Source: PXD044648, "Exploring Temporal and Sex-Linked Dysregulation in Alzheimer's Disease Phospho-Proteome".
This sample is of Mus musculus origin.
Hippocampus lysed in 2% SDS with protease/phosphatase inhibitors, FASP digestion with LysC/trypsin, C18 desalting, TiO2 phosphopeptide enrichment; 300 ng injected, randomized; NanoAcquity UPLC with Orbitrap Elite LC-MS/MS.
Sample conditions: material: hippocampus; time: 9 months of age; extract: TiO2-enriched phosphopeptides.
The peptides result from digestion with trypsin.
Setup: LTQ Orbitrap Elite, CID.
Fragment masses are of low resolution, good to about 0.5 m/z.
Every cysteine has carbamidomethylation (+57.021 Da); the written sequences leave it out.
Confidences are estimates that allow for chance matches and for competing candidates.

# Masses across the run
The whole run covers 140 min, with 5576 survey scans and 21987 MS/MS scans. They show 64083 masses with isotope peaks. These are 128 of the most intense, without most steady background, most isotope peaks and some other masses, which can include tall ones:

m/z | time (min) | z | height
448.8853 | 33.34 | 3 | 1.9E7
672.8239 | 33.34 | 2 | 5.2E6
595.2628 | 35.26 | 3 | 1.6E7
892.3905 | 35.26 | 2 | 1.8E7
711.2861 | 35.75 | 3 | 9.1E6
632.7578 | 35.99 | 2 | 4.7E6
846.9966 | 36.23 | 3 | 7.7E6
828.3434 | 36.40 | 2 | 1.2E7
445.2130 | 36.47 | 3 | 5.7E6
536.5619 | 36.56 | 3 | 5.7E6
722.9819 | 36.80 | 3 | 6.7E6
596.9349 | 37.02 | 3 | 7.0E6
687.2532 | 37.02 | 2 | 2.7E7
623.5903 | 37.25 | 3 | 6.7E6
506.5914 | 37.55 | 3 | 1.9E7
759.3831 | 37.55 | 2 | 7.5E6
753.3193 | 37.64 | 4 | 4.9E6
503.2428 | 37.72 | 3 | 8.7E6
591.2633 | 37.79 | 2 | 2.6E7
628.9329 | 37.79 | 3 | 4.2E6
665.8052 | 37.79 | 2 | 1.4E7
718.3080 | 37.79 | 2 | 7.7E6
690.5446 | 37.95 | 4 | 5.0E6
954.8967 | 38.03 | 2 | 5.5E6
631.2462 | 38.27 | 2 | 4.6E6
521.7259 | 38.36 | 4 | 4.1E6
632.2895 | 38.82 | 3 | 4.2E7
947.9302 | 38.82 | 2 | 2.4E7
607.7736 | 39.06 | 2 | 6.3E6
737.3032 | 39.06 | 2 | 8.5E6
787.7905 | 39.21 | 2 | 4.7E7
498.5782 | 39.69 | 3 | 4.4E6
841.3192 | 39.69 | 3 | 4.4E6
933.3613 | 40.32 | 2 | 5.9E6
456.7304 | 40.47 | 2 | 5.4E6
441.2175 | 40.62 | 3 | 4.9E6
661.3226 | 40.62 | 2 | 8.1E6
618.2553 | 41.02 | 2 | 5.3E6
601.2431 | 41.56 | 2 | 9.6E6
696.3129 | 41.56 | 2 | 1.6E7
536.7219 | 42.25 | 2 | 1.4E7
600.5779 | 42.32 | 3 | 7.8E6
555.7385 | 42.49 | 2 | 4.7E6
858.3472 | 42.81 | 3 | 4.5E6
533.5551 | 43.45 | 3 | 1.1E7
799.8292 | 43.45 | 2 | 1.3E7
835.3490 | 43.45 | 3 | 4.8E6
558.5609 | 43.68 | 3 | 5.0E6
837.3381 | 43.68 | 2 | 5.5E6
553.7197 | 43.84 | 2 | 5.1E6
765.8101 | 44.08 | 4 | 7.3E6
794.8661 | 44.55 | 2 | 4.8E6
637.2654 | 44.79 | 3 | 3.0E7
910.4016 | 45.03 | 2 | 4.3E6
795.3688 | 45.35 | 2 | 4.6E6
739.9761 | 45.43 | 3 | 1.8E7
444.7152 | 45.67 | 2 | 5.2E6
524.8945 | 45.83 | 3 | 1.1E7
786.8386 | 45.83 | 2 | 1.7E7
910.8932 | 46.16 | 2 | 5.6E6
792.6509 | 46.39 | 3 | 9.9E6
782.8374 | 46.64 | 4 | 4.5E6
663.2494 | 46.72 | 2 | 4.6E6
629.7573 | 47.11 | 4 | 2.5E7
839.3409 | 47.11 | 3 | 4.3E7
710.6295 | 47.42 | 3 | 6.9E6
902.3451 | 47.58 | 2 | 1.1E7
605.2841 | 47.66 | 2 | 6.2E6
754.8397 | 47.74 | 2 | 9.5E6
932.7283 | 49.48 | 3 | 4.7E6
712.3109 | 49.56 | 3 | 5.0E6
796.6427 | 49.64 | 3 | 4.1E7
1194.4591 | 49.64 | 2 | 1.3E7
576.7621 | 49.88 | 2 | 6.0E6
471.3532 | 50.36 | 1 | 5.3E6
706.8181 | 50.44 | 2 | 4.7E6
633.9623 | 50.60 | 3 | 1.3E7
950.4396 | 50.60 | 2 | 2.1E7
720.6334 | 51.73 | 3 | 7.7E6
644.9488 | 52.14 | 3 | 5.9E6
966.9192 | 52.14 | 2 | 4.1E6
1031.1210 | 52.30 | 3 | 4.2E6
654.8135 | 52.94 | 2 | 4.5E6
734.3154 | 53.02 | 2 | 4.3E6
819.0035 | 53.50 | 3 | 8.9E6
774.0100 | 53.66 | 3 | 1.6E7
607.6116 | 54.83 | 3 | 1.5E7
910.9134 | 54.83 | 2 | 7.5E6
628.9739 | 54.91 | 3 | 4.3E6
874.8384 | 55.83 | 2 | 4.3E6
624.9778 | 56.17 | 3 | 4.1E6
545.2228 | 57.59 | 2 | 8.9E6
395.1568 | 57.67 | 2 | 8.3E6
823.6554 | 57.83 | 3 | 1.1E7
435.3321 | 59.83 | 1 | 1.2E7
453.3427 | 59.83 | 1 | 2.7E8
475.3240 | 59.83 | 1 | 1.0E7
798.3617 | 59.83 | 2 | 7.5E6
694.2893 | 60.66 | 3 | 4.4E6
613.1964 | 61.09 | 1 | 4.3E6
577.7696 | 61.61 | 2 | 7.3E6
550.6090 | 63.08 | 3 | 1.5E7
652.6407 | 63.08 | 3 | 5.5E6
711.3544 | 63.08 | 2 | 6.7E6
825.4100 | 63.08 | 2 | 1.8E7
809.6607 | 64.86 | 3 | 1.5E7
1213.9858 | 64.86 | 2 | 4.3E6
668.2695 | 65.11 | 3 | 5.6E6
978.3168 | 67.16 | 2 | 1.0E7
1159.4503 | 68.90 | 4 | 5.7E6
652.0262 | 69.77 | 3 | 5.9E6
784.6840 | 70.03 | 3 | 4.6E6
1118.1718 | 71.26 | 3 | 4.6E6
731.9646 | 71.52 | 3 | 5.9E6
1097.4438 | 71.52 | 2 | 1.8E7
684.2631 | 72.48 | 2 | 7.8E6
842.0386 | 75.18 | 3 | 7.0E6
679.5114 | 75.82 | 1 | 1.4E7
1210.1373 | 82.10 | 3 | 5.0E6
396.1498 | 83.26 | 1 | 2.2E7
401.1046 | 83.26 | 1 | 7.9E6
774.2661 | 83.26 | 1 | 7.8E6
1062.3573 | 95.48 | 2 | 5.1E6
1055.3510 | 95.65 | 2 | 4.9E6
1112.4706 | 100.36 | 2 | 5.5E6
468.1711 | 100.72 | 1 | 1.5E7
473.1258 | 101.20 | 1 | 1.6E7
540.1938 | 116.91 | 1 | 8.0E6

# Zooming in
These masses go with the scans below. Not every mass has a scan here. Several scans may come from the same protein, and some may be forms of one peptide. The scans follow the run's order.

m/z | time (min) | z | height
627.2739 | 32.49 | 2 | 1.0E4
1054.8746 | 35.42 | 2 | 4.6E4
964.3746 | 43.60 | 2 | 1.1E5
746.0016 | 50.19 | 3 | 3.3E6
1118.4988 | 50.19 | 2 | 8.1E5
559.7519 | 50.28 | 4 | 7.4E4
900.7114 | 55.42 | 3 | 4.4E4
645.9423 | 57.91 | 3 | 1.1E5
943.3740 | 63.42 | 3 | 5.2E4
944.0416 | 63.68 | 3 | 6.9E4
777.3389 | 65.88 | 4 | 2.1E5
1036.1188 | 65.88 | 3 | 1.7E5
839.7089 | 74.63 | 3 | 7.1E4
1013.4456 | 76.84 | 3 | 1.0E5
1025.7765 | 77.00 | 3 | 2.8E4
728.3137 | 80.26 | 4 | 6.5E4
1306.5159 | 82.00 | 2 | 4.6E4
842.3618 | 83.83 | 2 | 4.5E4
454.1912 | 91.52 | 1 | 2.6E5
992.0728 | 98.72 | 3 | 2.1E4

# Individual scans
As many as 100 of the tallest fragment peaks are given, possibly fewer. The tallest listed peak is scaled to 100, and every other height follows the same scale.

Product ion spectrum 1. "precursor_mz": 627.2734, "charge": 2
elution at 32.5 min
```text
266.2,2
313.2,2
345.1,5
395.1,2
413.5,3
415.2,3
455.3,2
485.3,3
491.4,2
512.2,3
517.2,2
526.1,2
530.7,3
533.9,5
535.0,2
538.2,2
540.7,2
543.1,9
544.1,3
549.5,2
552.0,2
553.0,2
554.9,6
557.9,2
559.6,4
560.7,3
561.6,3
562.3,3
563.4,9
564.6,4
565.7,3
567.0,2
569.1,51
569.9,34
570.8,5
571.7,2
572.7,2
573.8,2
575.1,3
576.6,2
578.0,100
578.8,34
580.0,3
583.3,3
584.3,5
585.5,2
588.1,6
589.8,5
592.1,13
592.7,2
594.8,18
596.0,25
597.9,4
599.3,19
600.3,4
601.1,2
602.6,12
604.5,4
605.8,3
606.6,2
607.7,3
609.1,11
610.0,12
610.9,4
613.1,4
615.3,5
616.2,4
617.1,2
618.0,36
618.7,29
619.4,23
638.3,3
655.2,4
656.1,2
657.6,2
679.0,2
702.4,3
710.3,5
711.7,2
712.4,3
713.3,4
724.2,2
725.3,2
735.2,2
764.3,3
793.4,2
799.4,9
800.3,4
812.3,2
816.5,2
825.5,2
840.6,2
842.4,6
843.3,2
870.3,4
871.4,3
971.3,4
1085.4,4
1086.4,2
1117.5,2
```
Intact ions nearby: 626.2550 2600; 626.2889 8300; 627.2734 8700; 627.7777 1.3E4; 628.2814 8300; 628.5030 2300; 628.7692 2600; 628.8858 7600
Peak annotations:
  345.1 y3
  512.2 y4
  599.3 y5
  799.4 y7
  870.3 y8
  592.1 y11++
  455.3 b5
  655.2 b7
  710.3 y6-H2O
  638.3 b7-NH3
  543.1 y10++ or y11-H3PO4++
  578.0 precursor-H3PO4++
  618.0 precursor-H2O++
  600.3 y5 iso1
  656.1 b7 iso1
  800.3 y7 iso1
  871.4 y8 iso1
Putative IDs:
- APSQAAESS(ph)PTK | probable, 90%
Protein: RalBP1-associated Eps domain-containing protein 2 (Reps2, Q80XA6)

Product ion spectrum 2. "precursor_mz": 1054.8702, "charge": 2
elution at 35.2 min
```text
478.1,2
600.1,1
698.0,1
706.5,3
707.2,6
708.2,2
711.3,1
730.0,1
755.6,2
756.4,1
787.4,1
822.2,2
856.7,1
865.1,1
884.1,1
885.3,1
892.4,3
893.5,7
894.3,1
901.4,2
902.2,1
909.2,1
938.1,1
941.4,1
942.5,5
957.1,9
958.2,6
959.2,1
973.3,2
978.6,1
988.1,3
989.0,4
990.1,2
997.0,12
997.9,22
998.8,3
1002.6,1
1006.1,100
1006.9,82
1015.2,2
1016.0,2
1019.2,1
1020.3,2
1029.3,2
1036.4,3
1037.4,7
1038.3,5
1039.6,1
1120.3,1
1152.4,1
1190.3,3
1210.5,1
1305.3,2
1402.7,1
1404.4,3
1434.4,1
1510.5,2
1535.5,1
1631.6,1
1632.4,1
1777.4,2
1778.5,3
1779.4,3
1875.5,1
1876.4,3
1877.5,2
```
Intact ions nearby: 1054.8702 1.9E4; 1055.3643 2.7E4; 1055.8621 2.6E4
Peak annotations:
  707.2 y6
  822.2 y7
  989.0 y8
  942.5 y16++
  957.1 b9
  893.5 y16-H3PO4++
  1777.4 b16-H3PO4
  1006.1 precursor-H3PO4++
  708.2 y6 iso1
  958.2 b9 iso1
  990.1 y8 iso1
Putative IDs:
- (pyro)-QNGSNDSDRYS(ph)DNDEDSK | favoured, 75%
- (pyro)-QNGSNDS(ph)DRYSDNDEDSK | outside chance, 20%
Too few site-determining ions to place the modification firmly.
Protein: Lamina-associated polypeptide 2, isoforms beta/delta/epsilon/gamma (Tmpo, Q61029)

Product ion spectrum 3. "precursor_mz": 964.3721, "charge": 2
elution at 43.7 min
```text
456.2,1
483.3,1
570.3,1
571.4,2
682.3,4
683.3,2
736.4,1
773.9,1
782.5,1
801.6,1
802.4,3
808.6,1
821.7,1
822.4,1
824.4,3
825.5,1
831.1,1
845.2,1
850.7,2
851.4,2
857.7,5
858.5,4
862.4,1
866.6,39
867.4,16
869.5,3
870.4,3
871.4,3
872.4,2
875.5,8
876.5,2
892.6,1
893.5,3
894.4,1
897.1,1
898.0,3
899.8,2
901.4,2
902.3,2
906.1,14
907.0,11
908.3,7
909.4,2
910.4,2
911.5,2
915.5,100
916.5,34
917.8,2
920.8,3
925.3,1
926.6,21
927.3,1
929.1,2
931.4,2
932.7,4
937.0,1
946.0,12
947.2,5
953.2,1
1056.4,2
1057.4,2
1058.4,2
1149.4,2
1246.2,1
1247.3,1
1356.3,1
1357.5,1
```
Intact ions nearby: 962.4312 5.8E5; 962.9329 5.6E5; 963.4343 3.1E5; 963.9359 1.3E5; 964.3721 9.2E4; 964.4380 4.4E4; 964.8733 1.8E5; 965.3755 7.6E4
Peak annotations:
  682.3 y6
  908.3 y8
  1057.4 y9-H2O
  906.1 y16-H2O++
  915.5 precursor-H3PO4++
  683.3 y6 iso1
  909.4 y8 iso1
Putative IDs:
- VQLCGAGS(ph)S(ph)PEPEHGSR | probable, 90%
Protein: Brain-enriched guanylate kinase-associated protein (Begain, Q68EF6)

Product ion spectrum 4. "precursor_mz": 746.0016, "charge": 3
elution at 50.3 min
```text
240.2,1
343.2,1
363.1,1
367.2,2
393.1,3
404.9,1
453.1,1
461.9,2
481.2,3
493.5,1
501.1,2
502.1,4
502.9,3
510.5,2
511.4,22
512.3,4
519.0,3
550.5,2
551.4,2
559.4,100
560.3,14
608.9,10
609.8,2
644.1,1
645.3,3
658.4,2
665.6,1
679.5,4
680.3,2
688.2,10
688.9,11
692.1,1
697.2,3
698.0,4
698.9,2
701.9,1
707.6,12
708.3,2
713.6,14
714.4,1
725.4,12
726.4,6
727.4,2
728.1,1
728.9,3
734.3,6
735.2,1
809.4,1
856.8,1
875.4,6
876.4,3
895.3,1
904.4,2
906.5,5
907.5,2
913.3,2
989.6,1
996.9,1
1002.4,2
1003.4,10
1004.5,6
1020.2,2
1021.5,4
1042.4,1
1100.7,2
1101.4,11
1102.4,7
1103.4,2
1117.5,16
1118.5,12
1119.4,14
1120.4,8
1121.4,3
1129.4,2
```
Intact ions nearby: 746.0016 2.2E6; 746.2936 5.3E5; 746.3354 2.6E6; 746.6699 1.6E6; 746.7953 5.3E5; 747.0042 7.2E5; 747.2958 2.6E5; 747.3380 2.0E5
Peak annotations:
  725.4 y7
  1117.5 y10
  559.4 y10++
  688.2 y13++
  734.3 b6
  1119.4 b10
  1021.5 b10-H3PO4
  1101.4 b10-H2O
  511.4 b10-H3PO4++
  707.6 b13-H3PO4++
  608.9 y11++ or b11++
  1003.4 b9-NH3 or y9-NH3
  713.6 precursor-H3PO4+++
  726.4 y7 iso1
  735.2 b6 iso1
  1120.4 b10 iso1
Putative IDs:
- EKS(ph)PPDQSAVPNT(ph)PPSTPVK | probable, 85%
- EKS(ph)PPDQSAVPNTPPST(ph)PVK | outside chance, 10%
Too few site-determining ions to place the modification firmly.
Protein: Alpha-adducin (Add1, Q9QYC0)

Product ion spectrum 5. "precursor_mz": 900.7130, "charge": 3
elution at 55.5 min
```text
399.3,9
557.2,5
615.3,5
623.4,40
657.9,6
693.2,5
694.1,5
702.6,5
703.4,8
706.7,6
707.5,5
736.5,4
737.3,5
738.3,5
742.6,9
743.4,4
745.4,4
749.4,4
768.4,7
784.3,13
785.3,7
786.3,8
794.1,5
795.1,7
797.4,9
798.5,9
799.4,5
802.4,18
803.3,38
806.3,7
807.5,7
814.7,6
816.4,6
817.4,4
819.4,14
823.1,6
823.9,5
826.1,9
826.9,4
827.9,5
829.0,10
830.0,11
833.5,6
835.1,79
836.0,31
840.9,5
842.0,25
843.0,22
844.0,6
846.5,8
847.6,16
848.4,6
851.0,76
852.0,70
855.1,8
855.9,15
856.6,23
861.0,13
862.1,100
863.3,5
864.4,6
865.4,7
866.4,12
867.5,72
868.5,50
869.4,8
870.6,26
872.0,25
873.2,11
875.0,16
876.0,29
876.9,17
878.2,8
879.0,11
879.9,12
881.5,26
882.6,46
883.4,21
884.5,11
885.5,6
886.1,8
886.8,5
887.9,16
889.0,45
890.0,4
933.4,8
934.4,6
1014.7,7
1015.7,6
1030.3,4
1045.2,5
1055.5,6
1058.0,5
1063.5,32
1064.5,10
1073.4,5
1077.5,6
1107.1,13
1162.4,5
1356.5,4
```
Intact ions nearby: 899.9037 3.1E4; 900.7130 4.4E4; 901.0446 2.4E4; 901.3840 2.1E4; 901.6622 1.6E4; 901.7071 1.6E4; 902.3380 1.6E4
Peak annotations:
  797.4 y6
  399.3 y6++
  623.4 y10++
  742.6 y12++
  847.6 y14++
  1063.5 y18++
  1107.1 y19++
  866.4 y7-H3PO4
  657.9 y11-H3PO4++
  842.0 y15-H3PO4++
  1058.0 y19-H3PO4++
  557.2 b5-NH3
  1356.5 b13-H3PO4
  819.4 b16-H3PO4++
  867.5 precursor-H3PO4+++
Putative IDs:
- QETQSPTM(ox)SPLAS(ph)PPSS(ph)PPHYQR as its M+1 isotope | uncertain, 45%
- QETQSPTM(ox)SPLAS(ph)PPS(ph)SPPHYQR as its M+1 isotope | outside chance, 20%
- QETQSPTM(ox)S(ph)PLASPPSS(ph)PPHYQR as its M+1 isotope | outside chance, 5%
Too few site-determining ions to place the modification firmly.
Protein: RalBP1-associated Eps domain-containing protein 2 (Reps2, Q80XA6), if the peptide is right

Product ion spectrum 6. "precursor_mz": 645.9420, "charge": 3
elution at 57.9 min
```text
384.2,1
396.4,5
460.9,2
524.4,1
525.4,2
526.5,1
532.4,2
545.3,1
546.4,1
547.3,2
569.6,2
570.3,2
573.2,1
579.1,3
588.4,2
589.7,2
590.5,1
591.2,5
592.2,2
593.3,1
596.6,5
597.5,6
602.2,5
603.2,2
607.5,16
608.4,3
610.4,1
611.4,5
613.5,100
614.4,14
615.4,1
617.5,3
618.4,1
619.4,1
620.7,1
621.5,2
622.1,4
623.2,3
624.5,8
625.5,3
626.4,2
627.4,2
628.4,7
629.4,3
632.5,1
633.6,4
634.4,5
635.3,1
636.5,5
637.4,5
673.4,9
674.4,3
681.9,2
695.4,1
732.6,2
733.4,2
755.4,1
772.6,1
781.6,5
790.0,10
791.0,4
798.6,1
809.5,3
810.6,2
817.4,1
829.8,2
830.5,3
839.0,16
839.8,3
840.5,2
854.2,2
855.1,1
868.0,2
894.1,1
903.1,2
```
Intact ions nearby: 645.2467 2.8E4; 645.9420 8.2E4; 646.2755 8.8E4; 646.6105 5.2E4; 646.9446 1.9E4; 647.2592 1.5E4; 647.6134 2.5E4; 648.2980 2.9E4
Peak annotations:
  525.4 y8++
  673.4 y10++
  839.0 y13++
  903.1 y14++
  591.2 b5
  624.5 y10-H3PO4++
  790.0 y13-H3PO4++
  613.5 precursor-H3PO4+++
  592.2 b5 iso1
Putative IDs:
- MKDTDS(ph)EEEIREAFR | secure, 98%
Protein: Calmodulin-1 (Calm1, P0DP26) (or a close relative)

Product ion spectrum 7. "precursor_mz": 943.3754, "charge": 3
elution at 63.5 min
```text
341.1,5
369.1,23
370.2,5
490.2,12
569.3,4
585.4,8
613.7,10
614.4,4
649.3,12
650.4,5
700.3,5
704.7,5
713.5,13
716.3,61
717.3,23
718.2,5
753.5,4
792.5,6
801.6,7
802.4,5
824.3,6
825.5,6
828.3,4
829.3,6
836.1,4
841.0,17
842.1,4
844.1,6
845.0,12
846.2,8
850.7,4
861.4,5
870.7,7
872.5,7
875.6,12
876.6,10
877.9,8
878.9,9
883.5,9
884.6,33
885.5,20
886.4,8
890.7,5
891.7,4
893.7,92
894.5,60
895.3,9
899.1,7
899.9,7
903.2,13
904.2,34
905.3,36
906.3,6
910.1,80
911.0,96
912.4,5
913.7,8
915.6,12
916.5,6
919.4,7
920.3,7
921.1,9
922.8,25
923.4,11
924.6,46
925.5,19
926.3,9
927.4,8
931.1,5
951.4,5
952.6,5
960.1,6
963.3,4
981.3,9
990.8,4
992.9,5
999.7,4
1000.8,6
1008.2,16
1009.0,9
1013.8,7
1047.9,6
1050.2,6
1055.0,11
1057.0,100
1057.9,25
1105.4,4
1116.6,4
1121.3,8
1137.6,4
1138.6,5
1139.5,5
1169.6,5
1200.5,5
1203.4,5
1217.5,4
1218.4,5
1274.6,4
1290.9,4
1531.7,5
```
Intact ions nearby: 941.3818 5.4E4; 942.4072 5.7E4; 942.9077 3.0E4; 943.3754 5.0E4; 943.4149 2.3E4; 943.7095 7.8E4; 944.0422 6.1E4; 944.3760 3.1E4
Peak annotations:
  490.2 y4
  716.3 y6
  829.3 y7
  585.4 y10++
  613.7 y11++
  649.3 y12++
  713.5 y13++
  792.5 y15++
  841.0 y16++
  924.6 y17++
  960.1 y18++
  1116.6 y21++
  910.1 b8
  981.3 b9
  878.9 b17++
  1057.0 b20++
  1105.4 b21++
  1218.4 b23++
  875.6 y17-H3PO4++
  915.6 y17-H2O++
  963.3 b9-H2O
  1050.2 b10-H3PO4
  894.5 b18-H3PO4++
  1008.2 b20-H3PO4++
  1121.3 b22-H3PO4++
  911.0 precursor-H3PO4+++
Putative IDs:
- DGEQS(ph)PSEAS(ph)PSAQAGPENIPEPMSR | favoured, 80%
- DGEQSPS(ph)EAS(ph)PSAQAGPENIPEPMSR | outside chance, 5%
Too few site-determining ions to place the modification firmly.
Protein: Trafficking protein particle complex subunit 12 (Trappc12, Q8K2L8)

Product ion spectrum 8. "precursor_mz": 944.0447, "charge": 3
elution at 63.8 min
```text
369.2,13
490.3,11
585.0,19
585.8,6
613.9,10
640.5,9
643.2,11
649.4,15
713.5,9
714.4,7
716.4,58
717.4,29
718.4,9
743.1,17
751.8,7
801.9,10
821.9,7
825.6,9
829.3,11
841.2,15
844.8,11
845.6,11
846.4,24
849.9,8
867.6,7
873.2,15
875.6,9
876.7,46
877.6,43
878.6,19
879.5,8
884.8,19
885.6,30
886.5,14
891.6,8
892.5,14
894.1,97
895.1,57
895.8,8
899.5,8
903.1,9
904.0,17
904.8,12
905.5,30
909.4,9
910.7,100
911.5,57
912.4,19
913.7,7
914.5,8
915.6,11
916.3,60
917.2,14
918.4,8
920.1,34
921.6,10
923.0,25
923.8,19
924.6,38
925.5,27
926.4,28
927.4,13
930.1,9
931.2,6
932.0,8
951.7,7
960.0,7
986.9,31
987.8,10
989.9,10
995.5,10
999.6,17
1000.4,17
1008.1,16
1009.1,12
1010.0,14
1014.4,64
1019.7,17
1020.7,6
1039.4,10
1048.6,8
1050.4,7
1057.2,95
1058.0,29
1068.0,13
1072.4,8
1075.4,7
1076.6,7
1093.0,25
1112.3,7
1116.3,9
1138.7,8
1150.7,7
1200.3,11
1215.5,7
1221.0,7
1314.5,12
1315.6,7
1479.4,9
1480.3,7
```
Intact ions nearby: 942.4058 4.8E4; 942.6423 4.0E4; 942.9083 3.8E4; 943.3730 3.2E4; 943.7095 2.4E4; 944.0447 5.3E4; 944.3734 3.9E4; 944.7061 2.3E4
Peak annotations:
  490.3 y4
  716.4 y6
  829.3 y7
  1072.4 y9
  613.9 y11++
  649.4 y12++
  713.5 y13++
  841.2 y16++
  924.6 y17++
  960.0 y18++
  1068.0 y20++
  1200.3 y22++
  801.9 b15++
  1000.4 b19++
  1057.2 b20++
  926.4 y8-NH3
  875.6 y17-H3PO4++
  1050.4 b10-H3PO4
  1008.1 b20-H3PO4++
  910.7 precursor-H3PO4+++
  927.4 y8-NH3 iso1
Putative IDs:
- DGEQS(ph)PSEAS(ph)PSAQAGPENIPEPMSR as its M+2 isotope | favoured, 80%
- DGEQS(ph)PS(ph)EASPSAQAGPENIPEPMSR as its M+2 isotope | outside chance, 10%
- DGEQS(ph)PSEASPS(ph)AQAGPENIPEPMSR as its M+2 isotope | outside chance, 5%
Too few site-determining ions to place the modification firmly.
Protein: Trafficking protein particle complex subunit 12 (Trappc12, Q8K2L8)

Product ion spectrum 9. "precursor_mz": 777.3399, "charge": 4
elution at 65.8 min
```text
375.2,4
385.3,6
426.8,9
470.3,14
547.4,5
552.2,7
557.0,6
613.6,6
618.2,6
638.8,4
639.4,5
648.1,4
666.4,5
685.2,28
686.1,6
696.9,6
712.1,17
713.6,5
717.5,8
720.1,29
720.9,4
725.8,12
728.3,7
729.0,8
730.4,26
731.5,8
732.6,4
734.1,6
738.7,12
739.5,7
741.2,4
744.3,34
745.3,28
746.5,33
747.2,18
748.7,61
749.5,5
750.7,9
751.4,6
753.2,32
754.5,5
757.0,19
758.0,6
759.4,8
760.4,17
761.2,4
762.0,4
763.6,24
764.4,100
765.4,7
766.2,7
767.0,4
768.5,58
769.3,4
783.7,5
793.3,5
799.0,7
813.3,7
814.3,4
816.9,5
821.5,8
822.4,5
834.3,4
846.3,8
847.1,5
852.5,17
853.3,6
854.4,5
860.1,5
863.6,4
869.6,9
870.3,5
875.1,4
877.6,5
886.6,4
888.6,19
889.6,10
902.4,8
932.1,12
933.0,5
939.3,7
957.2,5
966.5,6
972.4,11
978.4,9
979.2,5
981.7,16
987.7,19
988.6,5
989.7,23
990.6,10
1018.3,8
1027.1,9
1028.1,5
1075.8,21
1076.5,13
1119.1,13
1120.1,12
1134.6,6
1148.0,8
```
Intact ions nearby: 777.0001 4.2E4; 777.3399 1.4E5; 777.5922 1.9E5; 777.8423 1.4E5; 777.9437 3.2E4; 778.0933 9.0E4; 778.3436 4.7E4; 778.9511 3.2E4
Peak annotations:
  385.3 y3
  552.2 y4
  813.3 y6
  870.3 y7
  821.5 b7
  888.6 b17++
  932.1 b18++
  1018.3 b20++
  1075.8 b21++
  1119.1 b22++
  746.5 b22+++
  978.4 b28+++
  989.7 b19++ or b9
  753.2 precursor-H3PO4++++
  814.3 y6 iso1
  822.4 b7 iso1
Putative IDs:
- KYSDVEVPASVTGHSFASDGDSGTCS(ph)PLR | secure, 98%
Protein: Alpha-adducin (Add1, Q9QYC0)

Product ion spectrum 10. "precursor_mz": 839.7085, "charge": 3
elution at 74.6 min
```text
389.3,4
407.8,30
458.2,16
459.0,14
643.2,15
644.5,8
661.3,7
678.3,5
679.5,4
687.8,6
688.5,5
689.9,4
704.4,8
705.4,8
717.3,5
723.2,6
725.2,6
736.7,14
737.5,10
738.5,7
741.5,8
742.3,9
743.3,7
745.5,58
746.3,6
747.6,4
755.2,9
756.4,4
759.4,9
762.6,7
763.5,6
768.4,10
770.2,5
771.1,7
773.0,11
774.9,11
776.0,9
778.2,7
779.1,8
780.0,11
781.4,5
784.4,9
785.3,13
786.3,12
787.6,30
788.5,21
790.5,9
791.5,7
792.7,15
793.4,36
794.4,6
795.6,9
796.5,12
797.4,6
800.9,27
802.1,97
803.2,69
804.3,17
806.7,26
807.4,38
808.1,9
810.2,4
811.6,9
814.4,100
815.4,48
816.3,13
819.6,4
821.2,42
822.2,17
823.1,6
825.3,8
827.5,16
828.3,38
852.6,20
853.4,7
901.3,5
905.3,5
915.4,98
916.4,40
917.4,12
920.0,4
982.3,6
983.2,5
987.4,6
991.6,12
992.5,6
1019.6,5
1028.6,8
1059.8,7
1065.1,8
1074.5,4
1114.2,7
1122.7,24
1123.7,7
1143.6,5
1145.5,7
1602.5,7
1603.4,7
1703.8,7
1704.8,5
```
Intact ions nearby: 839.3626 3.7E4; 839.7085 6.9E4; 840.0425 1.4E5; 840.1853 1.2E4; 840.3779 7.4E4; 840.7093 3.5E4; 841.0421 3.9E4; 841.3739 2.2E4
Peak annotations:
  717.3 y5
  814.4 y6
  407.8 y6++
  915.4 y7
  458.2 y7++
  1028.6 y8
  1143.6 y9
  991.6 y18++
  1065.1 y19++
  1122.7 y20++
  389.3 b3
  1074.5 b10
  1145.5 b11
  687.8 b13++
  745.5 b14++
  1602.5 b15
  802.1 b15++
  1703.8 b16
  852.6 b16++
  815.4 y6 iso1
  916.4 y7 iso1
  1603.4 b15 iso1
  1704.8 b16 iso1
Putative IDs:
- LCDFGSASHVADNDITPY(ph)LVSR | favoured, 65%
- LCDFGSASHVADNDITPYLVS(ph)R | outside chance, 20%
Too few site-determining ions to place the modification firmly.
Protein: Serine/threonine-protein kinase PRP4 homolog (Prp4k, Q61136)

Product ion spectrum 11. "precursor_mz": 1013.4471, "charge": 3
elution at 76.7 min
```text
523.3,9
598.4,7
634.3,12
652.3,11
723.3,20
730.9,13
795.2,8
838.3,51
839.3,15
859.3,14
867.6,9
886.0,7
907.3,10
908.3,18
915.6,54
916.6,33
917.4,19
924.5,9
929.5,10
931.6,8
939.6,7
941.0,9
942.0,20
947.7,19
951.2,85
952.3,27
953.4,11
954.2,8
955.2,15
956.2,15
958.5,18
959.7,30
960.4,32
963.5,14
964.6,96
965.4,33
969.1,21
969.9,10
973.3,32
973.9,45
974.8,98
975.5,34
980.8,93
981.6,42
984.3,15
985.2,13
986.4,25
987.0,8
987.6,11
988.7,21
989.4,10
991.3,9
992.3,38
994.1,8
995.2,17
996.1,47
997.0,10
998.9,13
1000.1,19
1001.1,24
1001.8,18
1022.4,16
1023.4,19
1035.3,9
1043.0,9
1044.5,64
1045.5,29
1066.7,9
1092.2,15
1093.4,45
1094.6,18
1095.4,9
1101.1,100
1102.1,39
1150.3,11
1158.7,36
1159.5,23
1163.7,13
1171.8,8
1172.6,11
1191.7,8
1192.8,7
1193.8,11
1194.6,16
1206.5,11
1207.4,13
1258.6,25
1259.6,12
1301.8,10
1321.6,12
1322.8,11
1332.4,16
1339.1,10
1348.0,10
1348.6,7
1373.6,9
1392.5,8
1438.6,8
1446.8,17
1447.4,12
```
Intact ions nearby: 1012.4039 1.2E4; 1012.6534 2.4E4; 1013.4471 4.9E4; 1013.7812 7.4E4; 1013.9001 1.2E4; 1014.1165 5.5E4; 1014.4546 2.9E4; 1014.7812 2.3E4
Peak annotations:
  523.3 y4
  652.3 y5
  723.3 y6
  838.3 y7
  951.2 y8
  1022.4 y9
  1093.4 y10
  1206.5 y11
  1321.6 y12
  969.1 y18++
  1171.8 y22++
  908.3 b8
  730.9 b14++
  795.2 b15++
  859.3 b16++
  973.9 b18++
  1044.5 b20++
  1101.1 b21++
  1158.7 b22++
  1258.6 b24++
  598.4 b6-H3PO4
  924.5 b18-H3PO4++
  1446.8 b27++ or y27-H2O++
  980.8 precursor-H3PO4+++
  839.3 y7 iso1
  952.3 y8 iso1
  1094.6 y10 iso1
  1322.8 y12 iso1
Putative IDs:
- KSEPSS(ph)PDHGSSAIEQDLAALDAEM(ox)TQK | favoured, 65%
- KSEPS(ph)SPDHGSSAIEQDLAALDAEM(ox)TQK | outside chance, 20%
- KS(ph)EPSSPDHGSSAIEQDLAALDAEM(ox)TQK | outside chance, 5%
Too few site-determining ions to place the modification firmly.
Protein: 1-phosphatidylinositol 4,5-bisphosphate phosphodiesterase beta-1 (Plcb1, Q9Z1B3)

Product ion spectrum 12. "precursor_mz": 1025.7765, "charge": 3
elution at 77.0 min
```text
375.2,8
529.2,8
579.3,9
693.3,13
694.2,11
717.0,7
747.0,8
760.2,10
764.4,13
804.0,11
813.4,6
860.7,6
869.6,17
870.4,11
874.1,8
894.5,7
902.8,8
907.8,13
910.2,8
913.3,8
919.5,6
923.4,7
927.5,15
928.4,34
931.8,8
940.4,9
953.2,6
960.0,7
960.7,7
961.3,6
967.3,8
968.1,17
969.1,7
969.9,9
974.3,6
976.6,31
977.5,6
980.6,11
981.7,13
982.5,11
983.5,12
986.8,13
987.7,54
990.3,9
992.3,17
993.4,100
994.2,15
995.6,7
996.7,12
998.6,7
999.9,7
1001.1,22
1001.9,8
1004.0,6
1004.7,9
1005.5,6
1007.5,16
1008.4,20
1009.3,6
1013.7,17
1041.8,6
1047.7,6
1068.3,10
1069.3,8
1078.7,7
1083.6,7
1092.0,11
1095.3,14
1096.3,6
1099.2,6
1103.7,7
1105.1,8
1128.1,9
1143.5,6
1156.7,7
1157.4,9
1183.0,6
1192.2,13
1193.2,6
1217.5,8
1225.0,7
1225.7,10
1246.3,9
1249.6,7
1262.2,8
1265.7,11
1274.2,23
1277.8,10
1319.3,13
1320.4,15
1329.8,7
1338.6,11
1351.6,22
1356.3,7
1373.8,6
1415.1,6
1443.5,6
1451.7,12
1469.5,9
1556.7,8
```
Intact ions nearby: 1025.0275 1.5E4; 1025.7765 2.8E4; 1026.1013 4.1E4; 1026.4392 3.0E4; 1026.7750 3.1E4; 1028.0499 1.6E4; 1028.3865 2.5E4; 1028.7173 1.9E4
Peak annotations:
  375.2 y3
  579.3 y5
  693.3 y6
  764.4 y7
  980.6 y9
  1095.3 y10
  1319.3 y12
  717.0 y13++
  804.0 y15++
  1068.3 y20++
  1274.2 y25++
  1373.8 y27++
  529.2 b5
  940.4 b10
  1469.5 b15
  1556.7 b16
  907.8 b19++
  1092.0 b22++
  1156.7 b23++
  1192.2 b24++
  1277.8 b26++
  1225.0 y25-H3PO4++
  923.4 b10-NH3
  813.4 b17-H2O++
  1183.0 b24-H2O++
  993.4 precursor-H3PO4+++
  1096.3 y10 iso1
Putative IDs:
- ESLAQGPDAATADELSSLGS(ph)DSEANGFAER | uncertain, 45%
- ESLAQGPDAATADELSS(ph)LGSDSEANGFAER | outside chance, 30%
- ESLAQGPDAATADELSSLGSDS(ph)EANGFAER | outside chance, 15%
- ESLAQGPDAATADELS(ph)SLGSDSEANGFAER | outside chance, 5%
Too few site-determining ions to place the modification firmly.
Protein: TBC1 domain family member 10A (Tbc1d10a, P58802)

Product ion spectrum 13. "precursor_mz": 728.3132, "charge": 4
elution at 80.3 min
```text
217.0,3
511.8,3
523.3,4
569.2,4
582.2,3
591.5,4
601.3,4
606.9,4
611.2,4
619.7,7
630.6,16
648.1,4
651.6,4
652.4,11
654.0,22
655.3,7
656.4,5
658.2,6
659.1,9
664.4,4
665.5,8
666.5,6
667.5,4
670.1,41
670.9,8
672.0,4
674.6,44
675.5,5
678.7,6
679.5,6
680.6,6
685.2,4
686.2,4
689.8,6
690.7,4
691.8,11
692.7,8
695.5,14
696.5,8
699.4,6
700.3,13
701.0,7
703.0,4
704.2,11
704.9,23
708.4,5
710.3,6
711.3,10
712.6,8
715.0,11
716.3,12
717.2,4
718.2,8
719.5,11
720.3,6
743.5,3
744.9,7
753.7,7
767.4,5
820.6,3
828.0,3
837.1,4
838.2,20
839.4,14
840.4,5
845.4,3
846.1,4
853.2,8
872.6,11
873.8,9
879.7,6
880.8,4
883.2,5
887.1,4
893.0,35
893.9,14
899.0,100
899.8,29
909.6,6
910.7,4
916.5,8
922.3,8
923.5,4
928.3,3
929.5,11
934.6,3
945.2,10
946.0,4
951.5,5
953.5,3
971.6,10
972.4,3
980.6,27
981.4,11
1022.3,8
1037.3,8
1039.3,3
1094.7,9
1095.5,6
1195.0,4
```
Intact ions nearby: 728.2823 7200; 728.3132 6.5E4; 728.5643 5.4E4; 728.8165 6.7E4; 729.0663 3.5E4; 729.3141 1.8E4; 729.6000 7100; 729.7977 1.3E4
Peak annotations:
  523.3 y4
  652.4 y5
  838.2 y7
  951.5 y8
  1022.3 y9
  899.0 y25+++
  217.0 b2
  700.3 b7
  945.2 b18++
  980.6 b19++
  1094.7 b21++
  716.3 y13-H2O++
  916.5 y17-H3PO4++
  893.0 y25-H2O+++
  971.6 b19-H2O++
  704.2 precursor-H3PO4++++
  839.4 y7 iso1
Putative IDs:
- SEPSSPDHGSS(ph)AIEQDLAALDAEM(ox)TQK | favoured, 80%
- SEPSSPDHGS(ph)SAIEQDLAALDAEM(ox)TQK | outside chance, 10%
Too few site-determining ions to place the modification firmly.
Protein: 1-phosphatidylinositol 4,5-bisphosphate phosphodiesterase beta-1 (Plcb1, Q9Z1B3)

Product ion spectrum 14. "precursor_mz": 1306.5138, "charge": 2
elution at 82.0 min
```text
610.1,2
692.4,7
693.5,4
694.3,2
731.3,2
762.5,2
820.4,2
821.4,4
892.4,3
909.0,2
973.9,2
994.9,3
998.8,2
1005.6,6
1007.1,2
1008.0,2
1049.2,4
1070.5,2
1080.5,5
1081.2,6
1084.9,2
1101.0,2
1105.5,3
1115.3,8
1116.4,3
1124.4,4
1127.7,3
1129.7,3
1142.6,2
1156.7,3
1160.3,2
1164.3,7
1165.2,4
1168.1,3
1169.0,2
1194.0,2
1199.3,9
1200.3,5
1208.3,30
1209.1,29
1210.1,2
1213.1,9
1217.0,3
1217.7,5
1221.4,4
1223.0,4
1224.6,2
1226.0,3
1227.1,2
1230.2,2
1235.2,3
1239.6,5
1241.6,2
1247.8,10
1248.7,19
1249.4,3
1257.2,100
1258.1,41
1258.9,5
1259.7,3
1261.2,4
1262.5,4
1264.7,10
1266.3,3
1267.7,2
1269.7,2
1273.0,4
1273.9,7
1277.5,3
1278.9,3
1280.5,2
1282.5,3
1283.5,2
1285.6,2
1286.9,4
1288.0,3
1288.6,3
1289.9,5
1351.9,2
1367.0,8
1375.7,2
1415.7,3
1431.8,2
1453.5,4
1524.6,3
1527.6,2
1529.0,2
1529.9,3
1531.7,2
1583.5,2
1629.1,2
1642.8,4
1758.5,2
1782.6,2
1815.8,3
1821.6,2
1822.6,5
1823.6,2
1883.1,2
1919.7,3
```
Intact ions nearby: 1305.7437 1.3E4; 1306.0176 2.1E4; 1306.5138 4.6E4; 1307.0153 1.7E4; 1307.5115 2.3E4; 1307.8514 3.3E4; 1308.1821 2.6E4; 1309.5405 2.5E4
Peak annotations:
  692.4 y5
  821.4 y6
  892.4 y7
  1005.6 y8
  1142.6 y9
  1199.3 y10
  1642.8 y14
  1213.1 y20++
  1919.7 b17
  1266.3 b11-H2O
  1821.6 b17-H3PO4
  1257.2 precursor-H3PO4++
  1200.3 y10 iso1
Putative IDs:
- ADS(ph)FS(ph)EGDDLSQGHLAEPCFLR as its M+1 isotope | favoured, 75%
- ADS(ph)FSEGDDLS(ph)QGHLAEPCFLR as its M+1 isotope | outside chance, 20%
Too few site-determining ions to place the modification firmly.
Protein: Brain-enriched guanylate kinase-associated protein (Begain, Q68EF6)

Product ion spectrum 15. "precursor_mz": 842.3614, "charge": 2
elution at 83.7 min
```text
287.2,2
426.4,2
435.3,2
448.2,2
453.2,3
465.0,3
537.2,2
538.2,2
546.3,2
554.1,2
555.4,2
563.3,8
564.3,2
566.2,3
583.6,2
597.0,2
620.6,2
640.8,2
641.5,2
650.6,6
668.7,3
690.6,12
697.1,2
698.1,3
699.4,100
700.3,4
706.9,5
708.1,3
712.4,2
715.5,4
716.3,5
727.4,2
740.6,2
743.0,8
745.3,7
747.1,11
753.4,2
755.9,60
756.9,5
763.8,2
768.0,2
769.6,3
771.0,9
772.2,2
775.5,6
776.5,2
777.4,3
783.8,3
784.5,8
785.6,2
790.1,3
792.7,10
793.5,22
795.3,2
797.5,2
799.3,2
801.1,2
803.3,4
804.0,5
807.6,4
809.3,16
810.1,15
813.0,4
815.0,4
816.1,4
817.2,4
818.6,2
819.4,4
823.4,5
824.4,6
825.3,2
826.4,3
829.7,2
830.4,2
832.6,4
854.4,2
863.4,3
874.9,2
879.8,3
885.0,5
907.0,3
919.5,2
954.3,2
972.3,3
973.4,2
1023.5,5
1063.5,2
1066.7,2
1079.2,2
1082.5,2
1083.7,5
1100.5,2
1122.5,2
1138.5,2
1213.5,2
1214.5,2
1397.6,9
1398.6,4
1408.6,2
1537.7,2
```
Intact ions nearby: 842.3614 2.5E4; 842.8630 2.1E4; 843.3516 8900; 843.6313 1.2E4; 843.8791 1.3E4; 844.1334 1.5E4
Peak annotations:
  448.2 y4
  563.3 y5
  972.3 y8
  1397.6 y12
  699.4 y12++
  755.9 y13++
  287.2 b2
  1537.7 b13
  546.3 y5-NH3
  745.3 y7-H3PO4
  690.6 y12-H2O++
  747.1 y13-H2O++
  453.2 b4-H2O
  566.2 b5-H2O
  823.4 b7-H2O
  824.4 b7-NH3
  1023.5 b9-H3PO4
  1138.5 b10-H3PO4
  793.5 precursor-H3PO4++
  564.3 y5 iso1
  973.4 y8 iso1
  1398.6 y12 iso1
Putative IDs:
- (ac)-MLPSLQES(ph)LDGDEK | secure, 99%
Protein: Protein Njmu-R1 (Q9CYI0)

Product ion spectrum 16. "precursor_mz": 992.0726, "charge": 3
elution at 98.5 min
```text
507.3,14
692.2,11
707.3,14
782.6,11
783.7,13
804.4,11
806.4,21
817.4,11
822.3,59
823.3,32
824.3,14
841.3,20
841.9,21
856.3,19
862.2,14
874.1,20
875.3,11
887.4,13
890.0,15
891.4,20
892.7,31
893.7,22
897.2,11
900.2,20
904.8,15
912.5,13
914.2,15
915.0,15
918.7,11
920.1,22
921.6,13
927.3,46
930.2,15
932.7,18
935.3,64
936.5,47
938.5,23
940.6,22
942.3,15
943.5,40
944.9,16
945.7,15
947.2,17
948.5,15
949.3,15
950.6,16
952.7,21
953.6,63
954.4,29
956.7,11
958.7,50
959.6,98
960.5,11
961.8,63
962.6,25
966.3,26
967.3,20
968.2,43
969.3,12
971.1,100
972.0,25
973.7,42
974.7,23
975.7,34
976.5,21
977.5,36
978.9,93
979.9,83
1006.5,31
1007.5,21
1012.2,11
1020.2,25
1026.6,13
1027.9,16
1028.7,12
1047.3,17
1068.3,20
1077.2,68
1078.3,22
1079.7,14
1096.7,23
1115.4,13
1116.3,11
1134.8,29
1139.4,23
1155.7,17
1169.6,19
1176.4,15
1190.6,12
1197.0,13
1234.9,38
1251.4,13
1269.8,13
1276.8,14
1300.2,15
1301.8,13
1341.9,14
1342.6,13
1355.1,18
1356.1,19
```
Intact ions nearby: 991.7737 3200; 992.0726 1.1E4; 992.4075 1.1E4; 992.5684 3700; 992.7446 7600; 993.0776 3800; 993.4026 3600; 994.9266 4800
Peak annotations:
  507.3 y4
  707.3 y6
  822.3 y7
  935.3 y8
  1006.5 y9
  1190.6 y11
  874.1 y16++
  1115.4 y21++
  892.7 b16++
  1234.9 b23++
  1300.2 b24++
  1027.9 b20-H3PO4++
  1077.2 b20++ or y10
  959.6 precursor-H3PO4+++
  823.3 y7 iso1
  936.5 y8 iso1
  1007.5 y9 iso1
Putative IDs:
- SEPS(ph)S(ph)PDHGSSAIEQDLAALDAEMTQK | outside chance, 30%
- S(ph)EPSS(ph)PDHGSSAIEQDLAALDAEMTQK | outside chance, 20%
- SEPSS(ph)PDHGSS(ph)AIEQDLAALDAEMTQK | outside chance, 10%
- SEPSS(ph)PDHGS(ph)SAIEQDLAALDAEMTQK | outside chance, 10%
Too few site-determining ions to place the modification firmly.
Protein: 1-phosphatidylinositol 4,5-bisphosphate phosphodiesterase beta-1 (Plcb1, Q9Z1B3), if the peptide is right

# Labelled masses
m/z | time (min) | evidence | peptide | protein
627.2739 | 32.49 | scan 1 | APSQAAESS(ph)PTK | Reps2
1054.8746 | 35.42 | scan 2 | (pyro)-QNGSNDSDRYS(ph)DNDEDSK (site uncertain) | Tmpo
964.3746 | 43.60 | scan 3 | VQLCGAGS(ph)S(ph)PEPEHGSR | Begain
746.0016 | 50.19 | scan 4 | EKS(ph)PPDQSAVPNT(ph)PPSTPVK (site uncertain) | Add1
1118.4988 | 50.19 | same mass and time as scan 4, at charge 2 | EKS(ph)PPDQSAVPNT(ph)PPSTPVK (site uncertain) | Add1
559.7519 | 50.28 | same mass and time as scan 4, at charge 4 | EKS(ph)PPDQSAVPNT(ph)PPSTPVK (site uncertain) | Add1
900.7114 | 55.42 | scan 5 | QETQSPTM(ox)SPLAS(ph)PPSS(ph)PPHYQR as its M+1 isotope (only a guess) | Reps2, if the peptide is right
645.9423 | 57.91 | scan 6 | MKDTDS(ph)EEEIREAFR | Calm1 (or a close relative)
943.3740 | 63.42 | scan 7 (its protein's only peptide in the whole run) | DGEQS(ph)PSEAS(ph)PSAQAGPENIPEPMSR (site uncertain) | Trappc12 (rests on one peptide)
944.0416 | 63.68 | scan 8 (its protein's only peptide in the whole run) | DGEQS(ph)PSEAS(ph)PSAQAGPENIPEPMSR as its M+2 isotope (site uncertain) | Trappc12 (rests on one peptide)
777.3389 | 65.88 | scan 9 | KYSDVEVPASVTGHSFASDGDSGTCS(ph)PLR | Add1
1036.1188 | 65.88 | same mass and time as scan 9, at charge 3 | KYSDVEVPASVTGHSFASDGDSGTCS(ph)PLR | Add1
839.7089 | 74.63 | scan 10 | LCDFGSASHVADNDITPY(ph)LVSR (site uncertain) | Prp4k
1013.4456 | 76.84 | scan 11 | KSEPSS(ph)PDHGSSAIEQDLAALDAEM(ox)TQK (site uncertain) | Plcb1
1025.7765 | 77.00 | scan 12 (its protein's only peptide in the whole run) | ESLAQGPDAATADELSSLGS(ph)DSEANGFAER (site uncertain) | Tbc1d10a (rests on one peptide)
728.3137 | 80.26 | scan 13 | SEPSSPDHGSS(ph)AIEQDLAALDAEM(ox)TQK (site uncertain) | Plcb1
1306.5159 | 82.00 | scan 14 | ADS(ph)FS(ph)EGDDLSQGHLAEPCFLR as its M+1 isotope (site uncertain) | Begain
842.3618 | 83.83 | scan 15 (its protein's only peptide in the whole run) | (ac)-MLPSLQES(ph)LDGDEK | Protein Njmu-R1 (Q9CYI0) (rests on one peptide)
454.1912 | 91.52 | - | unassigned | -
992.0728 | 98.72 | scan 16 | SEPS(ph)S(ph)PDHGSSAIEQDLAALDAEMTQK (only a guess) | Plcb1, if the peptide is right

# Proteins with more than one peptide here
- Scans 3 and 14: 2 peptides of Brain-enriched guanylate kinase-associated protein (Begain, Q68EF6). These scans cover residues 481-502 and 533-549 of its 600 residues.
- Scans 4 and 9: 2 peptides of Alpha-adducin (Add1, Q9QYC0). These scans cover residues 406-434 and 598-617 of its 735 residues.
- Scans 11 and 13: 2 peptides of 1-phosphatidylinositol 4,5-bisphosphate phosphodiesterase beta-1 (Plcb1, Q9Z1B3). These scans cover residues 977-1004 of its 1216 residues. Scan 16 may belong here too.